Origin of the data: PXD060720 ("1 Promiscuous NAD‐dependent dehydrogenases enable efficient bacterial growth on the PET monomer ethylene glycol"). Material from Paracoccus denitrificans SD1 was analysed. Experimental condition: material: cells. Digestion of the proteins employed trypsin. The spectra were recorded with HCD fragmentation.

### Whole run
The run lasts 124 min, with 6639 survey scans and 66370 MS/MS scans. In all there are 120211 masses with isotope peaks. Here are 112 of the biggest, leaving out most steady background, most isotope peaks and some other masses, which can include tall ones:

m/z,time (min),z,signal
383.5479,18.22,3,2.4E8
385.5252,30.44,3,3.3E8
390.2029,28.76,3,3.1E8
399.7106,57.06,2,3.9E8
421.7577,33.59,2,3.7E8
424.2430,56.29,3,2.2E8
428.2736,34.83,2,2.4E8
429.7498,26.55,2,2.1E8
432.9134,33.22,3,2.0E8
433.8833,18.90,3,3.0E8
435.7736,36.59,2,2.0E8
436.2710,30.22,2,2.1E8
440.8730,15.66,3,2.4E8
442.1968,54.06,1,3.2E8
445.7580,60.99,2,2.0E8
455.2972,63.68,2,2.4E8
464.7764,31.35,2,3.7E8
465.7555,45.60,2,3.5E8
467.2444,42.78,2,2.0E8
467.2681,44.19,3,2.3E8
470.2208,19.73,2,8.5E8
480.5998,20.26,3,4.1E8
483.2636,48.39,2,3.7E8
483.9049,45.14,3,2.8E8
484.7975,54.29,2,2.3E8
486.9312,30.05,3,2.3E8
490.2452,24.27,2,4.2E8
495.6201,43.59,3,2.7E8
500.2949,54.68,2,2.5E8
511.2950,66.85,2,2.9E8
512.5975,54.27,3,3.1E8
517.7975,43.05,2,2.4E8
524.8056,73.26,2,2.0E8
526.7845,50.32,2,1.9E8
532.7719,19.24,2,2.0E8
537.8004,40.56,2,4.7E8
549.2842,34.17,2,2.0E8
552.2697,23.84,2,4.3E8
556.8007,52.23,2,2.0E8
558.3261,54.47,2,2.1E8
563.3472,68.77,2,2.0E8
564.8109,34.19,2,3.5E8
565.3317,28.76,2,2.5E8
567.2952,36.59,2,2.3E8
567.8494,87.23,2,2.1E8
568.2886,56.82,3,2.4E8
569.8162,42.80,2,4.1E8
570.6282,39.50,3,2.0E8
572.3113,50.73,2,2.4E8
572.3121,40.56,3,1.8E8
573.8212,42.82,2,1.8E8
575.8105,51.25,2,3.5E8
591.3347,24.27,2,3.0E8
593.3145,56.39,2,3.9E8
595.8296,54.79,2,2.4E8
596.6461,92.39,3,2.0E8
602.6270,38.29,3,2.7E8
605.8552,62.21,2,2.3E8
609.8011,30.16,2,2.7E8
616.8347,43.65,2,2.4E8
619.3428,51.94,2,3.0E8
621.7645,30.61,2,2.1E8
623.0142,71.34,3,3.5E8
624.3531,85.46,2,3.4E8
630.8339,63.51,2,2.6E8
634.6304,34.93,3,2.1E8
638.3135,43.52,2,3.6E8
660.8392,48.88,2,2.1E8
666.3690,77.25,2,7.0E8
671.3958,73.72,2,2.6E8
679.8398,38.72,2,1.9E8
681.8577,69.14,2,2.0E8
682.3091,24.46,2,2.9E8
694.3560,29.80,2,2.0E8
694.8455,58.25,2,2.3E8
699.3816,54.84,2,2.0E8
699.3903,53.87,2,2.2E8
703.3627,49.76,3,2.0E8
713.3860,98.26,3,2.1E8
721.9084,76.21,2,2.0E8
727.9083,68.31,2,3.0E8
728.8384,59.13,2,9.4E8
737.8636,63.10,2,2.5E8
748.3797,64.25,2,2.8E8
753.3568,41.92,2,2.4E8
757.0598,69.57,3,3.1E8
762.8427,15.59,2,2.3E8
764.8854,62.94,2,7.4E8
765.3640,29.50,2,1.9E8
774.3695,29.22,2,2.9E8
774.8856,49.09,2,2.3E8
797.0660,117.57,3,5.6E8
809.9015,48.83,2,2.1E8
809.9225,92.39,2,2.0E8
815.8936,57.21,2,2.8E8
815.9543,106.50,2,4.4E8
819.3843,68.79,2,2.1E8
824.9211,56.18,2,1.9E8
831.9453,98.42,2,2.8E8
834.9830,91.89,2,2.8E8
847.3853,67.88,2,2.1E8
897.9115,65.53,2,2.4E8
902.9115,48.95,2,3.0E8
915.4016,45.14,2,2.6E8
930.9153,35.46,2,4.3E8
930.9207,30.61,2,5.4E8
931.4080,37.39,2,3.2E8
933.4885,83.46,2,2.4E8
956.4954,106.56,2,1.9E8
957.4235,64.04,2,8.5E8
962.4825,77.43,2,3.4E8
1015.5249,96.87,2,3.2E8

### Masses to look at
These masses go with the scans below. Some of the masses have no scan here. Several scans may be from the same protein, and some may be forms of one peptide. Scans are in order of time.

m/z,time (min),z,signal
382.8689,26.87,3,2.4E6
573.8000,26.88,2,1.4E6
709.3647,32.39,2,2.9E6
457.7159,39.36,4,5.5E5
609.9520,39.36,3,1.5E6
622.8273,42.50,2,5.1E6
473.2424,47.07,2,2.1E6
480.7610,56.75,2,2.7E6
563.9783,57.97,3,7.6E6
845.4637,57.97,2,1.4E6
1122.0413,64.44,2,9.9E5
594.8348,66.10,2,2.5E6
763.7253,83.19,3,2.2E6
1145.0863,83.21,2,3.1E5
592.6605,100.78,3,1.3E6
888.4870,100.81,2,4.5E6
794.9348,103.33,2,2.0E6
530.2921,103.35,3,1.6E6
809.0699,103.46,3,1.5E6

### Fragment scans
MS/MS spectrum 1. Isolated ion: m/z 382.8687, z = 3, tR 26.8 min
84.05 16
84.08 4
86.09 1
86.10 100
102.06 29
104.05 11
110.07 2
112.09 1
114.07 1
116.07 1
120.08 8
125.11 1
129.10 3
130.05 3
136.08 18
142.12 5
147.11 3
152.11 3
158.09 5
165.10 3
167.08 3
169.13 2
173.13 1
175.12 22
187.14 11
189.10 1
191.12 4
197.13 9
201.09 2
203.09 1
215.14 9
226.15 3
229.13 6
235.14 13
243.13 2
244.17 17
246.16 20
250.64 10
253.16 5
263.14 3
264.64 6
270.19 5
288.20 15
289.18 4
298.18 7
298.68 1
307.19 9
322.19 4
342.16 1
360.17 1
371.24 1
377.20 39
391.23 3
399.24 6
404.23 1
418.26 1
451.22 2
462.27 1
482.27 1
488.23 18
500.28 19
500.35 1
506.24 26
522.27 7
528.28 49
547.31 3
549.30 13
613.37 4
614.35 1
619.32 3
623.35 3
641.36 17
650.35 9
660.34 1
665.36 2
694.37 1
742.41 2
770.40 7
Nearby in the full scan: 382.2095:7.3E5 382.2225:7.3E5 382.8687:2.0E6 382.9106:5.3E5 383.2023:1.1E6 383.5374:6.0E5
Identified fragments: 175.12 -> y1 | 246.16 -> y2 | 377.20 -> y3 | 189.10 -> y3++ | 506.24 -> y4 | 619.32 -> y5 | 270.19 -> b2 | 399.24 -> b3 | 528.28 -> b4 | 264.64 -> b4++ | 641.36 -> b5 | 770.40 -> b6 | 451.22 -> b7++ | 158.09 -> y1-NH3 | 229.13 -> y2-NH3 | 360.17 -> y3-NH3 | 488.23 -> y4-H2O | 253.16 -> b2-NH3 | 191.12 -> b3-H2O++ | 623.35 -> b5-H2O | 371.24 -> a3 | 500.28 -> a4 | 613.37 -> a5 | 742.41 -> a6 | 203.09 -> internal-MA | 243.13 -> internal-EL | 84.05 -> imm E-H2O | 86.10 -> imm L/I | 102.06 -> imm E | 104.05 -> imm M | 112.09 -> imm R-NH3
Possible peptides:
- LREELEMAR, 0.50
- LREEIEMAR, 0.50
Source protein: Peptide chain release factor 3 (prfC, A1B0I9)
Probable second peptide in the scan: LTSAFPK [z=2] - 147.11 -> y1 | 215.14 -> b2 | 244.17 -> y2 | 391.23 -> y3 | 462.27 -> y4 | 549.30 -> y5 | 650.35 -> y6

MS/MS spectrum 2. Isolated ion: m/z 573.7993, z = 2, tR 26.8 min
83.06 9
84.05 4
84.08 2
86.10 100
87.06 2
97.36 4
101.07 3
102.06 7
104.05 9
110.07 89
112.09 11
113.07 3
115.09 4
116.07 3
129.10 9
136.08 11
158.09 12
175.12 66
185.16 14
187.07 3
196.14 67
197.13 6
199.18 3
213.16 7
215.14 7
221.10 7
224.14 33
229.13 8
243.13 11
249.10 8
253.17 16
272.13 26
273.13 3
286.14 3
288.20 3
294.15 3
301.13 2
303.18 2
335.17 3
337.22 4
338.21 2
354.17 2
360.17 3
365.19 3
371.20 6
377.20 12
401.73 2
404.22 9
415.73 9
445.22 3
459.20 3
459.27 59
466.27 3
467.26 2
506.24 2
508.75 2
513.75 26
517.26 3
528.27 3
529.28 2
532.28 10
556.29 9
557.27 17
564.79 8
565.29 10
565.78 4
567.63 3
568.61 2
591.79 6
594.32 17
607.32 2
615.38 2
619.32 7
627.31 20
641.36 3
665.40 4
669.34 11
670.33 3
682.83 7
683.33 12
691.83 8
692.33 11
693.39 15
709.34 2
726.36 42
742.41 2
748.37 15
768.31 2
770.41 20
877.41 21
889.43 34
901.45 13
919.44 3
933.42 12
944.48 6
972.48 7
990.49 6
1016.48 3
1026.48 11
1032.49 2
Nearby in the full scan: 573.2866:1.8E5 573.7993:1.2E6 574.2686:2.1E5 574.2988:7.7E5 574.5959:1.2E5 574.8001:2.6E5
Identified fragments: 175.12 -> y1 | 377.20 -> y3 | 506.24 -> y4 | 619.32 -> y5 | 748.37 -> y6 | 877.41 -> y7 | 517.26 -> y8++ | 641.36 -> b5 | 770.41 -> b6 | 901.45 -> b7 | 972.48 -> b8 | 158.09 -> y1-NH3 | 229.13 -> y2-NH3 | 360.17 -> y3-NH3 | 1016.48 -> y8-NH3 | 508.75 -> y8-NH3++ | 253.17 -> b2-NH3 | 742.41 -> a6 | 944.48 -> a8 | 564.79 -> parent-H2O++ | 565.29 -> parent-NH3++ | 84.05 -> imm E-H2O | 86.10 -> imm L/I | 102.06 -> imm E | 104.05 -> imm M | 112.09 -> imm R-NH3
Possible peptides:
- LREELEMAR, 0.50
- LREEIEMAR, 0.50
Source protein: Peptide chain release factor 3 (prfC, A1B0I9)

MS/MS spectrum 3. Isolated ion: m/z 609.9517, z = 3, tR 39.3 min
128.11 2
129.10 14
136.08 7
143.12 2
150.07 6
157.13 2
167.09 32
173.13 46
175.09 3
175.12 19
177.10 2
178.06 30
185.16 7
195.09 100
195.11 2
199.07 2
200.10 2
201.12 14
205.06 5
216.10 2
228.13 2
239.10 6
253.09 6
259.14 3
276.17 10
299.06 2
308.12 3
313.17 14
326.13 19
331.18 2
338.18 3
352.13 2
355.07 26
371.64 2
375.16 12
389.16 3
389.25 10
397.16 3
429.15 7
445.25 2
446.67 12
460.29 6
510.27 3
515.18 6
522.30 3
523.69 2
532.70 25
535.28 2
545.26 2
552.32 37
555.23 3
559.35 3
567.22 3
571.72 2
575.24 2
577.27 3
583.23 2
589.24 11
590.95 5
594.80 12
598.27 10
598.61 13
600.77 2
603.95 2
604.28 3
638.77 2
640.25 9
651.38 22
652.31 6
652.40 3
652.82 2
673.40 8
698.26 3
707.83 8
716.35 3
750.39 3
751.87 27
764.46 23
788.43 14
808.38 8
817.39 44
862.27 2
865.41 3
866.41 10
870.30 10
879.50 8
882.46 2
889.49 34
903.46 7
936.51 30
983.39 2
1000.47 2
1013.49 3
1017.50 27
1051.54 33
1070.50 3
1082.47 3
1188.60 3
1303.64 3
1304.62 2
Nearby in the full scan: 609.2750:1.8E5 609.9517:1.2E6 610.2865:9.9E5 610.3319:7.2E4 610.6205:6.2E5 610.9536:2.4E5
Identified fragments: 175.12 -> y1 | 276.17 -> y2 | 389.25 -> y3 | 552.32 -> y4 | 651.38 -> y5 | 764.46 -> y6 | 879.50 -> y7 | 936.51 -> y8 | 1051.54 -> y9 | 1188.60 -> y10 | 594.80 -> y10++ | 1303.64 -> y11 | 652.31 -> y11++ | 716.35 -> y12++ | 751.87 -> y13++ | 817.39 -> y14++ | 545.26 -> y14+++ | 590.95 -> y15+++ | 195.09 -> b2 | 326.13 -> b3 | 397.16 -> b4 | 640.25 -> b6 | 389.16 -> b7++ | 446.67 -> b8++ | 532.70 -> b10++ | 589.24 -> b11++ | 638.77 -> b12++ | 259.14 -> y2-NH3 | 707.83 -> y12-NH3++ | 808.38 -> y14-H2O++ | 308.12 -> b3-H2O | 523.69 -> b10-H2O++ | 167.09 -> a2 | 603.95 -> parent-H2O+++ | 604.28 -> parent-NH3+++ | 200.10 -> internal-AQ | 253.09 -> internal-DH | 136.08 -> imm Y
Possible peptides:
- GHMAQDHDGDLVYLTR, 0.99
Source protein: Peptide chain release factor 3 (prfC, A1B0I9)

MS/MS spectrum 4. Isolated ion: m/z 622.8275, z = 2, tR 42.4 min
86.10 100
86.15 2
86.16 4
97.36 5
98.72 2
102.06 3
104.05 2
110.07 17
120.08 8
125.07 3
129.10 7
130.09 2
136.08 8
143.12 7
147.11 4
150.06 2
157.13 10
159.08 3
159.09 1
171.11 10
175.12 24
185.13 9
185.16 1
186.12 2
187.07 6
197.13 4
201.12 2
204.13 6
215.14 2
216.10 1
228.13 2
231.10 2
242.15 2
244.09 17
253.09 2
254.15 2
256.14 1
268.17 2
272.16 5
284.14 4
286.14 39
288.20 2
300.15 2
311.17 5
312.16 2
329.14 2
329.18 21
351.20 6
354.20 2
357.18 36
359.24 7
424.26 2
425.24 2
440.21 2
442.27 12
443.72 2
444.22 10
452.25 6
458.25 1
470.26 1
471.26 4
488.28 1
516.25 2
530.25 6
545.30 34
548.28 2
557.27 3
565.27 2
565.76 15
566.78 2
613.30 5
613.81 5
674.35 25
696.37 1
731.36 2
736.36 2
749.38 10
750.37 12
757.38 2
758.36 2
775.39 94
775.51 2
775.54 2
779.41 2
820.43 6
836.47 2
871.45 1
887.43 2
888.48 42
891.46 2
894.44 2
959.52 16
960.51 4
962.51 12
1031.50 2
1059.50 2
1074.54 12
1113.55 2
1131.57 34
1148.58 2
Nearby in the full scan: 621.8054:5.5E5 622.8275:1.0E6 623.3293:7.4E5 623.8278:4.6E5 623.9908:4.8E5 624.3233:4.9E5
Identified fragments: 175.12 -> y1 | 288.20 -> y2 | 359.24 -> y3 | 488.28 -> y4 | 545.30 -> y5 | 674.35 -> y6 | 775.39 -> y7 | 888.48 -> y8 | 959.52 -> y9 | 1074.54 -> y10 | 1131.57 -> y11 | 171.11 -> b2 | 286.14 -> b3 | 357.18 -> b4 | 470.26 -> b5 | 757.38 -> b8 | 471.26 -> y4-NH3 | 758.36 -> y7-NH3 | 871.45 -> y8-NH3 | 1113.55 -> y11-H2O | 452.25 -> b5-H2O | 143.12 -> a2 | 329.18 -> a4 | 442.27 -> a5 | 157.13 -> internal-AL-CO | 159.08 -> internal-DA-CO | 185.13 -> internal-AL | 187.07 -> internal-DA | 197.13 -> internal-LT-H2O | 215.14 -> internal-LT | 231.10 -> internal-TE | 244.09 -> internal-GDA | 300.15 -> internal-DAL | 86.10 -> imm L/I | 102.06 -> imm E
Possible peptides:
- IGDALTEGEALR, 0.99
Source protein: Peptide chain release factor 3 (prfC, A1B0I9)

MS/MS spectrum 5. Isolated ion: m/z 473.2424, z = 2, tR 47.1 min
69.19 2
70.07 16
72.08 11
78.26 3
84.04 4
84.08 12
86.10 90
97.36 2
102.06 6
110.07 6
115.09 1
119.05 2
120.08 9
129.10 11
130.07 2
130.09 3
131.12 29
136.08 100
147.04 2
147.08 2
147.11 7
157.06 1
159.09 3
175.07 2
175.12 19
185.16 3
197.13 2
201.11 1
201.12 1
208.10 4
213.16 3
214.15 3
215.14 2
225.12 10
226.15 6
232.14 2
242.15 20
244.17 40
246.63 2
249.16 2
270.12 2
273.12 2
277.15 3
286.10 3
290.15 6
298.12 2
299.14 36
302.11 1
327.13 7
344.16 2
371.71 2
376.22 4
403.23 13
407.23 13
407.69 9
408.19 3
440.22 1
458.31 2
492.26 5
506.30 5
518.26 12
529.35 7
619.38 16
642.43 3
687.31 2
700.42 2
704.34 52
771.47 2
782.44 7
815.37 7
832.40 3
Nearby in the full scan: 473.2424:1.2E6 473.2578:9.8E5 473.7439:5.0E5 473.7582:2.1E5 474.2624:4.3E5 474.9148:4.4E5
Identified fragments: 175.12 -> y1 | 290.15 -> y2 | 403.23 -> y3 | 518.26 -> y4 | 704.34 -> y5 | 832.40 -> y6 | 242.15 -> b2 | 273.12 -> y2-NH3 | 687.31 -> y5-NH3 | 344.16 -> y5-NH3++ | 815.37 -> y6-NH3 | 407.69 -> y6-H2O++ | 408.19 -> y6-NH3++ | 225.12 -> b2-NH3 | 214.15 -> a2 | 84.04 -> imm Q-NH3 | 86.10 -> imm L/I | 159.09 -> imm W
Possible peptides:
- LQWDIDR, 0.99
Source protein: Peptide chain release factor 3 (prfC, A1B0I9)

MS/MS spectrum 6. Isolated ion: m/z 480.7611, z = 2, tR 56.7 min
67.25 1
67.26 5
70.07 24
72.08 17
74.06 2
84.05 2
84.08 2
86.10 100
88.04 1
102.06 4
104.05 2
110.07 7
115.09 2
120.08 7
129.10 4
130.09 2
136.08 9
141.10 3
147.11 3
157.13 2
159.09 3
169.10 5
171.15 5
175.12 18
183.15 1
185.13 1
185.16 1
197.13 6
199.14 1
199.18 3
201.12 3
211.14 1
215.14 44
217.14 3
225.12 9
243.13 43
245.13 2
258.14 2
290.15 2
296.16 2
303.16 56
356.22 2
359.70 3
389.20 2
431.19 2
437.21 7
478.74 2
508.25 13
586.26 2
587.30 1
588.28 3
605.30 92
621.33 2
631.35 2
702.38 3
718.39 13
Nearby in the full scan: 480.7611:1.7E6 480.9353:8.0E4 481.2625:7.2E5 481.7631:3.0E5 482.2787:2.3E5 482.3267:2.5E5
Identified fragments: 175.12 -> y1 | 290.15 -> y2 | 437.21 -> y3 | 508.25 -> y4 | 605.30 -> y5 | 303.16 -> y5++ | 718.39 -> y6 | 359.70 -> y6++ | 243.13 -> b2 | 356.22 -> b3 | 587.30 -> y5-H2O | 588.28 -> y5-NH3 | 225.12 -> b2-H2O | 102.06 -> a1 | 215.14 -> a2 | 141.10 -> internal-PA-CO | 169.10 -> internal-PA | 183.15 -> internal-LP-CO | 211.14 -> internal-LP | 431.19 -> internal-PAFD | 70.07 -> imm P | 84.05 -> imm E-H2O | 86.10 -> imm L/I | 88.04 -> imm D | 120.08 -> imm F
Possible peptides:
- ELLPAFDR, 0.99
Source protein: Peptide chain release factor 3 (prfC, A1B0I9)

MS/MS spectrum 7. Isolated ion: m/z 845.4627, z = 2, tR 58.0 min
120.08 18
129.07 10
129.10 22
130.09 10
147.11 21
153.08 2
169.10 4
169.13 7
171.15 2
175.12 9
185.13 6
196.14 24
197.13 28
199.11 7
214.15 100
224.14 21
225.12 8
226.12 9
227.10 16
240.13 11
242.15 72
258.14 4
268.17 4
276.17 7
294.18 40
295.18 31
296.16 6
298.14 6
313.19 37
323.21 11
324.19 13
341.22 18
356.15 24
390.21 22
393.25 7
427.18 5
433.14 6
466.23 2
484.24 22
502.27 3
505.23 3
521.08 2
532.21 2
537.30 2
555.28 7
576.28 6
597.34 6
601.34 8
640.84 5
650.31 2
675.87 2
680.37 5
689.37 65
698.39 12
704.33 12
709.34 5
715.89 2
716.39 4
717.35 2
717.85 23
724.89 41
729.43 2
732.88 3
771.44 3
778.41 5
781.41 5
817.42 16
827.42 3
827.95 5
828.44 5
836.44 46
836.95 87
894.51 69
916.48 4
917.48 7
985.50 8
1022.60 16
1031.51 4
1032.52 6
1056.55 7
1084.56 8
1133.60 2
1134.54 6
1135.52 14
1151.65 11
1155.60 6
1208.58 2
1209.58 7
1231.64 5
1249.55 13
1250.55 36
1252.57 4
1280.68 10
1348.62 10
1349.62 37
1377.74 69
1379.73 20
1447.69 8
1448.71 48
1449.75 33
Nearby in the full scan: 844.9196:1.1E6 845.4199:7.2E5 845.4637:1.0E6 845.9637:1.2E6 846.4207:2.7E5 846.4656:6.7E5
Identified fragments: 147.11 -> y1 | 294.18 -> y2 | 393.25 -> y3 | 597.34 -> y5 | 698.39 -> y6 | 894.51 -> y8 | 1022.60 -> y9 | 1151.65 -> y10 | 1280.68 -> y11 | 640.84 -> y11++ | 1377.74 -> y12 | 689.37 -> y12++ | 724.89 -> y13++ | 242.15 -> b2 | 313.19 -> b3 | 129.10 -> y1-H2O | 130.09 -> y1-NH3 | 276.17 -> y2-H2O | 715.89 -> y13-H2O++ | 224.14 -> b2-H2O | 225.12 -> b2-NH3 | 295.18 -> b3-H2O | 296.16 -> b3-NH3 | 650.31 -> b6-H2O | 778.41 -> b7-H2O | 1379.73 -> b13-NH3 | 214.15 -> a2 | 836.95 -> parent-NH3++ | 169.10 -> internal-AP | 169.13 -> internal-PV-CO | 185.13 -> internal-IA | 197.13 -> internal-PV | 199.11 -> internal-PE-CO | 227.10 -> internal-PE | 240.13 -> internal-EK-H2O | 258.14 -> internal-EK | 298.14 -> internal-APE | 356.15 -> internal-PEE | 427.18 -> internal-APEE | 484.24 -> internal-PEEK | 502.27 -> internal-PVTGF | 601.34 -> internal-PVTGFV | 120.08 -> imm F
Possible peptides:
- QIAPEEKPVTGFVFK, 0.99
Source protein: Peptide chain release factor 3 (prfC, A1B0I9)

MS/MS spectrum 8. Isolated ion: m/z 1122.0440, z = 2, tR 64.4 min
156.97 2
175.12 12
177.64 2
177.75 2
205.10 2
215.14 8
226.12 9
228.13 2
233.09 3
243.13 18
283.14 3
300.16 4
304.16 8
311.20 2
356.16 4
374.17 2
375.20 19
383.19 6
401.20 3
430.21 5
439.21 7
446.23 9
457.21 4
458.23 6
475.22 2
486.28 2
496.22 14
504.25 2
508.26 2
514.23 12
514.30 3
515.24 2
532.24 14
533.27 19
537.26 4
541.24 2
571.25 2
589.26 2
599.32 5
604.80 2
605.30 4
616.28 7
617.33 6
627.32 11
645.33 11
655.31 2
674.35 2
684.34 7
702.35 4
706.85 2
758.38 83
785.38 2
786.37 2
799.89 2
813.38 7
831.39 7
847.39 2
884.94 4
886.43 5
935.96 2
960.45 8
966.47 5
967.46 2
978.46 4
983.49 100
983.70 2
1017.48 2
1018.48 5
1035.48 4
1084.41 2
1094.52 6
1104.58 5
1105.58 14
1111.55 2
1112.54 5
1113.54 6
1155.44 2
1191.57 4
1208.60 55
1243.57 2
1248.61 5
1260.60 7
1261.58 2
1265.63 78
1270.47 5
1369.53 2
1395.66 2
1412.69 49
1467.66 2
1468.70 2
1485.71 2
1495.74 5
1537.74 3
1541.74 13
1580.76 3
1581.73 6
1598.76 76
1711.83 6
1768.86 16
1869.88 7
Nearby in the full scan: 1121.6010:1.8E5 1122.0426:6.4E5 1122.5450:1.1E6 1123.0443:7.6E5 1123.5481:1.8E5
Identified fragments: 175.12 -> y1 | 304.16 -> y2 | 375.20 -> y3 | 446.23 -> y4 | 533.27 -> y5 | 758.38 -> y7 | 886.43 -> y8 | 983.49 -> y9 | 1111.55 -> y10 | 1208.60 -> y11 | 604.80 -> y11++ | 1265.63 -> y12 | 1412.69 -> y13 | 706.85 -> y13++ | 1541.74 -> y14 | 1598.76 -> y15 | 799.89 -> y15++ | 1711.83 -> y16 | 1768.86 -> y17 | 884.94 -> y17++ | 1869.88 -> y18 | 243.13 -> b2 | 374.17 -> b3 | 475.22 -> b4 | 532.24 -> b5 | 645.33 -> b6 | 702.35 -> b7 | 831.39 -> b8 | 978.46 -> b9 | 1035.48 -> b10 | 1260.60 -> b12 | 1485.71 -> b14 | 966.47 -> y9-NH3 | 1094.52 -> y10-NH3 | 1191.57 -> y11-NH3 | 1248.61 -> y12-NH3 | 1395.66 -> y13-NH3 | 1580.76 -> y15-H2O | 1581.73 -> y15-NH3 | 356.16 -> b3-H2O | 457.21 -> b4-H2O | 514.23 -> b5-H2O | 627.32 -> b6-H2O | 684.34 -> b7-H2O | 813.38 -> b8-H2O | 960.45 -> b9-H2O | 1017.48 -> b10-H2O | 1243.57 -> b12-NH3 | 1468.70 -> b14-NH3 | 215.14 -> a2 | 504.25 -> a5 | 617.33 -> a6 | 674.35 -> a7 | 1113.54 -> parent-NH3++ | 205.10 -> internal-MT-CO | 226.12 -> internal-PQ | 228.13 -> internal-GIG | 233.09 -> internal-MT | 283.14 -> internal-GPQ | 300.16 -> internal-IGE | 430.21 -> internal-FGPQ
Possible peptides:
- ELMTGIGEFGPQPQPQSAAER, 0.99
Source protein: Peptide chain release factor 3 (prfC, A1B0I9)

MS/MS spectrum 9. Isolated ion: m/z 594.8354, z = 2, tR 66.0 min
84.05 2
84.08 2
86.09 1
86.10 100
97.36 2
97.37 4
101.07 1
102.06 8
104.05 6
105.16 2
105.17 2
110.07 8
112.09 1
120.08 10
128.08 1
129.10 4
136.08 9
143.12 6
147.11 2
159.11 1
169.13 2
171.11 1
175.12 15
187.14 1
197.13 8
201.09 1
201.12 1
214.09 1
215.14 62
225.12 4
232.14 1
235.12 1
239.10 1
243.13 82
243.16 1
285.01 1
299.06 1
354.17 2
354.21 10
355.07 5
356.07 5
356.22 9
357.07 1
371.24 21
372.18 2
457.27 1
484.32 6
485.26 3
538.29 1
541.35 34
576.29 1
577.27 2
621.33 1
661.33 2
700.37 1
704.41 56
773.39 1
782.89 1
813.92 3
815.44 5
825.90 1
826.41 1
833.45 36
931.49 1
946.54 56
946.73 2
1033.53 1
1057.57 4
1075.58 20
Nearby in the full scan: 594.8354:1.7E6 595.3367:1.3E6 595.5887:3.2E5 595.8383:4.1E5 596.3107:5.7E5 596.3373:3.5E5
Identified fragments: 175.12 -> y1 | 371.24 -> y3 | 484.32 -> y4 | 541.35 -> y5 | 704.41 -> y6 | 833.45 -> y7 | 946.54 -> y8 | 1075.58 -> y9 | 538.29 -> y9++ | 243.13 -> b2 | 356.22 -> b3 | 485.26 -> b4 | 354.21 -> y3-NH3 | 815.44 -> y7-H2O | 1057.57 -> y9-H2O | 225.12 -> b2-H2O | 215.14 -> a2 | 457.27 -> a4 | 143.12 -> internal-GL-CO | 169.13 -> internal-PV-CO | 171.11 -> internal-GL | 197.13 -> internal-PV | 372.18 -> internal-ELE | 84.05 -> imm E-H2O | 86.10 -> imm L/I | 102.06 -> imm E | 112.09 -> imm R-NH3 | 136.08 -> imm Y
Possible peptides:
- IELEYGLPVR, 0.50
- IELEYGIPVR, 0.50
Source protein: Peptide chain release factor 3 (prfC, A1B0I9)

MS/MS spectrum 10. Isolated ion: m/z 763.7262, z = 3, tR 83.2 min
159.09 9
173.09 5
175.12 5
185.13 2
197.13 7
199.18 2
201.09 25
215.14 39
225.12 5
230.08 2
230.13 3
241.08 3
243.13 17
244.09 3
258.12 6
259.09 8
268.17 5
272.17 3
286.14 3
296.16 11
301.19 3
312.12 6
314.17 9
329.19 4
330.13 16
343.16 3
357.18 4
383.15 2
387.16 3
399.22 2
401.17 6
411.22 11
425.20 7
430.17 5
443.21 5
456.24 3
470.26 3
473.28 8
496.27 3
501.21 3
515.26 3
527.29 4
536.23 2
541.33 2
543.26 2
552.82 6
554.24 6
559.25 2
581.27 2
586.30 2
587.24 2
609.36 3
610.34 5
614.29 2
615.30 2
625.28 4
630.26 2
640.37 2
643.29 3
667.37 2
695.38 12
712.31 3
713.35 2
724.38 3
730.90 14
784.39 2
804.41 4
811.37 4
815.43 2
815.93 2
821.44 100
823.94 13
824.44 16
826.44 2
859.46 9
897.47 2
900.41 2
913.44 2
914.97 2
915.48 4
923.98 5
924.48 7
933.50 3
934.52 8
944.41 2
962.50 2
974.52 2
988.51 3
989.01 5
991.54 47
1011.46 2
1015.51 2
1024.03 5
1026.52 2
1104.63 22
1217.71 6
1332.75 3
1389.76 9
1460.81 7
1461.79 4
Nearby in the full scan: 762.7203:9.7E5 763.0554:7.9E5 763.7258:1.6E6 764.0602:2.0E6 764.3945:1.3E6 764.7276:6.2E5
Identified fragments: 175.12 -> y1 | 473.28 -> y4 | 610.34 -> y5 | 724.38 -> y6 | 821.44 -> y7 | 411.22 -> y7++ | 934.52 -> y8 | 991.54 -> y9 | 496.27 -> y9++ | 1104.63 -> y10 | 552.82 -> y10++ | 1217.71 -> y11 | 609.36 -> y11++ | 1332.75 -> y12 | 1389.76 -> y13 | 695.38 -> y13++ | 1460.81 -> y14 | 730.90 -> y14++ | 823.94 -> y15++ | 859.46 -> y16++ | 923.98 -> y17++ | 988.51 -> y18++ | 1024.03 -> y19++ | 243.13 -> b2 | 314.17 -> b3 | 443.21 -> b4 | 643.29 -> b6 | 900.41 -> b8 | 804.41 -> y7-NH3 | 974.52 -> y9-NH3 | 815.43 -> y15-NH3++ | 914.97 -> y17-H2O++ | 1015.51 -> y19-NH3++ | 225.12 -> b2-H2O | 296.16 -> b3-H2O | 425.20 -> b4-H2O | 554.24 -> b5-H2O | 625.28 -> b6-H2O | 811.37 -> b7-H2O | 215.14 -> a2 | 615.30 -> a6 | 173.09 -> internal-AE-CO | 185.13 -> internal-LA | 201.09 -> internal-AE | 230.13 -> internal-AW-CO | 241.08 -> internal-EE-H2O | 244.09 -> internal-AGD | 258.12 -> internal-AW | 259.09 -> internal-EE | 268.17 -> internal-GIP | 286.14 -> internal-GDI | 312.12 -> internal-AEE-H2O | 330.13 -> internal-AEE | 357.18 -> internal-AGDI | 399.22 -> internal-GDII | 401.17 -> internal-AEEA | 430.17 -> internal-WAGD | 159.09 -> imm W | 815.93 -> y15-NH3++ 13C | 824.44 -> y15++ 13C | 924.48 -> y17++ 13C | 989.01 -> y18++ 13C
Possible peptides:
- ELAEEAWAGDIIGIPNHGQLR, 0.99
Source protein: Peptide chain release factor 3 (prfC, A1B0I9)

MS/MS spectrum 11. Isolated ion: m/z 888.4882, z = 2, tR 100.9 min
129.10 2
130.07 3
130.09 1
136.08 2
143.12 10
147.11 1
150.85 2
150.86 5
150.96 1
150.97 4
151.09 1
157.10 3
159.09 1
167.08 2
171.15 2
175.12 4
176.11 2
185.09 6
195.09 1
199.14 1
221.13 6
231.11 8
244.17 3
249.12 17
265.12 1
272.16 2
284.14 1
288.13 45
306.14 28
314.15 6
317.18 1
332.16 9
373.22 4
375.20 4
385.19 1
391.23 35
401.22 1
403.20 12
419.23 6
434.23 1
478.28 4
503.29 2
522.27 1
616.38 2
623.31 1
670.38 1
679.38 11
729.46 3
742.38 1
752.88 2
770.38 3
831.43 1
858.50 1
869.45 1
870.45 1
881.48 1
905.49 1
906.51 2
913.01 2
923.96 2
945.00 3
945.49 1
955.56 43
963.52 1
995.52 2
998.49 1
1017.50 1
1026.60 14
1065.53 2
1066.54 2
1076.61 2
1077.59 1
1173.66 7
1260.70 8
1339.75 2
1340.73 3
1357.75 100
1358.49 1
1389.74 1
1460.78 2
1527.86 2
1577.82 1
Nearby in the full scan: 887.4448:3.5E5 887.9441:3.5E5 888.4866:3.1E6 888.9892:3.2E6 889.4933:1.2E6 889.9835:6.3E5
Identified fragments: 175.12 -> y1 | 503.29 -> y4 | 616.38 -> y5 | 729.46 -> y6 | 858.50 -> y7 | 955.56 -> y8 | 478.28 -> y8++ | 1026.60 -> y9 | 1173.66 -> y10 | 1260.70 -> y11 | 1357.75 -> y12 | 679.38 -> y12++ | 1527.86 -> y14 | 249.12 -> b2 | 306.14 -> b3 | 419.23 -> b4 | 1340.73 -> y12-NH3 | 670.38 -> y12-H2O++ | 231.11 -> b2-H2O | 288.13 -> b3-H2O | 401.22 -> b4-H2O | 221.13 -> a2 | 391.23 -> a4 | 157.10 -> internal-PS-CO | 167.08 -> internal-PS-H2O | 185.09 -> internal-PS | 272.16 -> internal-TGI | 314.15 -> internal-PSF-H2O | 332.16 -> internal-PSF | 403.20 -> internal-PSFA
Possible peptides:
- FTGIPSFAPELLQTVR, 0.99
Source protein: Peptide chain release factor 3 (prfC, A1B0I9)

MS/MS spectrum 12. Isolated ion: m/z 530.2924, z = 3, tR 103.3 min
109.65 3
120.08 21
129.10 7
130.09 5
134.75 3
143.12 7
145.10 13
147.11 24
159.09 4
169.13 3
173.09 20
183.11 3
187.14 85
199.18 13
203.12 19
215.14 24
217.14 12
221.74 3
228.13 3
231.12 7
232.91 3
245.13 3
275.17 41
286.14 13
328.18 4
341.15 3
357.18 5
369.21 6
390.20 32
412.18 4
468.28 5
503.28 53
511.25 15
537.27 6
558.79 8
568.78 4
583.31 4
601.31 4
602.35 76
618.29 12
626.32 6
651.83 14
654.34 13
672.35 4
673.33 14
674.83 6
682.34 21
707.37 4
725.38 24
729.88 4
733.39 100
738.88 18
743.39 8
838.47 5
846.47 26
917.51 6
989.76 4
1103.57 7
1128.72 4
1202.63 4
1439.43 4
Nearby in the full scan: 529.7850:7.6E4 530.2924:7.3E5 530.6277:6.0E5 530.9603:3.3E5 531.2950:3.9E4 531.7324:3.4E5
Identified fragments: 147.11 -> y1 | 275.17 -> y3 | 390.20 -> y4 | 503.28 -> y5 | 602.35 -> y6 | 733.39 -> y7 | 846.47 -> y8 | 917.51 -> y9 | 1103.57 -> y11 | 1202.63 -> y12 | 215.14 -> b2 | 601.31 -> b6 | 672.35 -> b7 | 743.39 -> b8 | 129.10 -> y1-H2O | 130.09 -> y1-NH3 | 369.21 -> b4-H2O | 468.28 -> b5-H2O | 583.31 -> b6-H2O | 654.34 -> b7-H2O | 725.38 -> b8-H2O | 838.47 -> b9-H2O | 187.14 -> a2 | 145.10 -> internal-TA-CO | 173.09 -> internal-TA | 203.12 -> internal-MV-CO | 217.14 -> internal-IM-CO | 231.12 -> internal-MV | 245.13 -> internal-IM | 286.14 -> internal-AVD | 357.18 -> internal-AVDA
Possible peptides:
- TLTAVDAAIMVIDGAK, 0.99
Source protein: Peptide chain release factor 3 (prfC, A1B0I9)

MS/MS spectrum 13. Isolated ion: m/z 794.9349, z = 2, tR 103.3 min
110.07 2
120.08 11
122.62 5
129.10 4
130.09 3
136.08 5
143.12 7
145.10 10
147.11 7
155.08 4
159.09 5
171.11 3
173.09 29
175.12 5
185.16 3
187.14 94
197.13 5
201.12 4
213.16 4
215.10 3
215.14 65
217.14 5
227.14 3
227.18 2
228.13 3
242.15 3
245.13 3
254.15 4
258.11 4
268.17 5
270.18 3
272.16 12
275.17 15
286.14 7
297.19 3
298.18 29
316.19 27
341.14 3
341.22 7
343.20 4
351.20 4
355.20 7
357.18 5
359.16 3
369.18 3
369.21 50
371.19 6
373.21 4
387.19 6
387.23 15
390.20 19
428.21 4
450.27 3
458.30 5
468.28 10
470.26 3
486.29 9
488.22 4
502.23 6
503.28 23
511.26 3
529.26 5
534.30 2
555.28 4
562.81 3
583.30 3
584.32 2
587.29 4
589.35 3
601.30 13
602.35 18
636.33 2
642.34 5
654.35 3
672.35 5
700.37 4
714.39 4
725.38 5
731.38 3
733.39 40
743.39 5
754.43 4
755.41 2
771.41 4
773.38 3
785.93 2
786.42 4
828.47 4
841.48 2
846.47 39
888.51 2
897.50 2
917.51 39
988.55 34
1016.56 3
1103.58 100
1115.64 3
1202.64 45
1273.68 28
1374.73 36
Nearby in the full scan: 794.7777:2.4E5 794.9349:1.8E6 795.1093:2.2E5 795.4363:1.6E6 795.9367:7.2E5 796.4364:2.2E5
Same neutral mass as scan 12, at another charge and at about the same time. The peaks in common include that scan's y4, y5, y6, y7, y8, y9, y11 and y12.
Identified fragments: 147.11 -> y1 | 275.17 -> y3 | 390.20 -> y4 | 503.28 -> y5 | 602.35 -> y6 | 733.39 -> y7 | 846.47 -> y8 | 917.51 -> y9 | 988.55 -> y10 | 1103.58 -> y11 | 1202.64 -> y12 | 1273.68 -> y13 | 1374.73 -> y14 | 215.14 -> b2 | 316.19 -> b3 | 486.29 -> b5 | 743.39 -> b8 | 129.10 -> y1-H2O | 130.09 -> y1-NH3 | 201.12 -> y2-NH3 | 828.47 -> y8-H2O | 197.13 -> b2-H2O | 298.18 -> b3-H2O | 369.21 -> b4-H2O | 468.28 -> b5-H2O | 583.30 -> b6-H2O | 654.35 -> b7-H2O | 725.38 -> b8-H2O | 187.14 -> a2 | 458.30 -> a5 | 785.93 -> parent-H2O++ | 786.42 -> parent-NH3++ | 143.12 -> internal-AV-CO | 145.10 -> internal-TA-CO | 155.08 -> internal-TA-H2O | 171.11 -> internal-AV | 173.09 -> internal-TA | 185.16 -> internal-VI-CO | 213.16 -> internal-VI | 215.10 -> internal-VD | 217.14 -> internal-IM-CO | 245.13 -> internal-IM | 254.15 -> internal-TAV-H2O | 258.11 -> internal-DAA | 272.16 -> internal-TAV | 286.14 -> internal-AVD | 357.18 -> internal-AVDA | 371.19 -> internal-DAAI | 387.19 -> internal-TAVD
Possible peptides:
- TLTAVDAAIMVIDGAK, 0.99
Source protein: Peptide chain release factor 3 (prfC, A1B0I9)

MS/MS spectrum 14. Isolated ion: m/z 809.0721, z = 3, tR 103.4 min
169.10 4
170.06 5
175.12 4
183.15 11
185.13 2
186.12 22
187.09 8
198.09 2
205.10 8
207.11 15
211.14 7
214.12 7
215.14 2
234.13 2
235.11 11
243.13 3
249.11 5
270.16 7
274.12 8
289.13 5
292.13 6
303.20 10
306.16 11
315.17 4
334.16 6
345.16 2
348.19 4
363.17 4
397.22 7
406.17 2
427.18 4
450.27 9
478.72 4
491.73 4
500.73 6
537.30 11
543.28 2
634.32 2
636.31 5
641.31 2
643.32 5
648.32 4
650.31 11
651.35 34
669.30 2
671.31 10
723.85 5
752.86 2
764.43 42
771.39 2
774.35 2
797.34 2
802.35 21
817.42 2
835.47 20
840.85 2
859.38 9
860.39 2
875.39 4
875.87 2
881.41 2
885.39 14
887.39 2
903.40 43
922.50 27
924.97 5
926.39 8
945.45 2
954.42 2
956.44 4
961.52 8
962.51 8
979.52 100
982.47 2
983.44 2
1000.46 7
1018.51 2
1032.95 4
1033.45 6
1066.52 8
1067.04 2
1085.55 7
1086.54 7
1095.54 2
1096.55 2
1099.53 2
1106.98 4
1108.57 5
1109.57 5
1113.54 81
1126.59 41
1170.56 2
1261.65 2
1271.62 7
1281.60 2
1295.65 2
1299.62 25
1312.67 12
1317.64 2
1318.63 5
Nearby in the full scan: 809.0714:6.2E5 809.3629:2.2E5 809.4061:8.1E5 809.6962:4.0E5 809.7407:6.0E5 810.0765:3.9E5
Identified fragments: 303.20 -> y3 | 450.27 -> y4 | 537.30 -> y5 | 651.35 -> y6 | 764.43 -> y7 | 835.47 -> y8 | 922.50 -> y9 | 979.52 -> y10 | 1126.59 -> y11 | 1312.67 -> y12 | 235.11 -> b2 | 348.19 -> b3 | 671.31 -> b6 | 802.35 -> b7 | 903.40 -> b8 | 1000.46 -> b9 | 500.73 -> b9++ | 1113.54 -> b10 | 1299.62 -> b11 | 650.31 -> b11++ | 723.85 -> b12++ | 634.32 -> y6-NH3 | 961.52 -> y10-H2O | 1108.57 -> y11-H2O | 1109.57 -> y11-NH3 | 1295.65 -> y12-NH3 | 648.32 -> y12-NH3++ | 885.39 -> b8-H2O | 491.73 -> b9-H2O++ | 1095.54 -> b10-H2O | 1281.60 -> b11-H2O | 641.31 -> b11-H2O++ | 207.11 -> a2 | 643.32 -> a6 | 1271.62 -> a11 | 183.15 -> internal-PI-CO | 185.13 -> internal-AI | 205.10 -> internal-FG | 211.14 -> internal-PI | 215.14 -> internal-LE-CO | 243.13 -> internal-LE | 274.12 -> internal-FGS-H2O | 292.13 -> internal-FGS | 306.16 -> internal-WF-CO | 315.17 -> internal-INS | 334.16 -> internal-WF | 363.17 -> internal-FGSA | 397.22 -> internal-PIW | 406.17 -> internal-NSFG | 427.18 -> internal-GHMT | 1096.55 -> b10-H2O 13C
Possible peptides:
- SFLEGHMTPIWFGSAINSFGVK, 0.99
Source protein: Peptide chain release factor 3 (prfC, A1B0I9)

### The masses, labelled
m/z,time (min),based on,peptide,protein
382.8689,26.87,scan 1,LREELEMAR (I or L uncertain),prfC
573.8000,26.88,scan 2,LREELEMAR (I or L uncertain),prfC
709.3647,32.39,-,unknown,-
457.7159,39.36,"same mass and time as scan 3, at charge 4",GHMAQDHDGDLVYLTR,prfC
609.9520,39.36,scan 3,GHMAQDHDGDLVYLTR,prfC
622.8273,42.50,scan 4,IGDALTEGEALR,prfC
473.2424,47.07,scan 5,LQWDIDR,prfC
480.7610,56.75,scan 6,ELLPAFDR,prfC
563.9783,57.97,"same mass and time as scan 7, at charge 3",QIAPEEKPVTGFVFK,prfC
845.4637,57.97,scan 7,QIAPEEKPVTGFVFK,prfC
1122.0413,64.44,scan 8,ELMTGIGEFGPQPQPQSAAER,prfC
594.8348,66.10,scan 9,IELEYGLPVR (I or L uncertain),prfC
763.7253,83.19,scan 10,ELAEEAWAGDIIGIPNHGQLR,prfC
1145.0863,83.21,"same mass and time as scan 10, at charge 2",ELAEEAWAGDIIGIPNHGQLR,prfC
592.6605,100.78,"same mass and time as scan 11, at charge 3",FTGIPSFAPELLQTVR,prfC
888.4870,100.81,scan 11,FTGIPSFAPELLQTVR,prfC
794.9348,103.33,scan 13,TLTAVDAAIMVIDGAK,prfC
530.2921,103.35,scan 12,TLTAVDAAIMVIDGAK,prfC
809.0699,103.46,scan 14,SFLEGHMTPIWFGSAINSFGVK,prfC

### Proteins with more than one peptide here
- Scans 1, 2, 3, 4, 5, 6, 7, 8, 9, 10, 11, 12, 13 and 14: 12 peptides of Peptide chain release factor 3 (prfC, A1B0I9). These scans cover residues 103-118, 228-244, 246-303, 355-403, 454-463 and 491-513 of its 531 residues.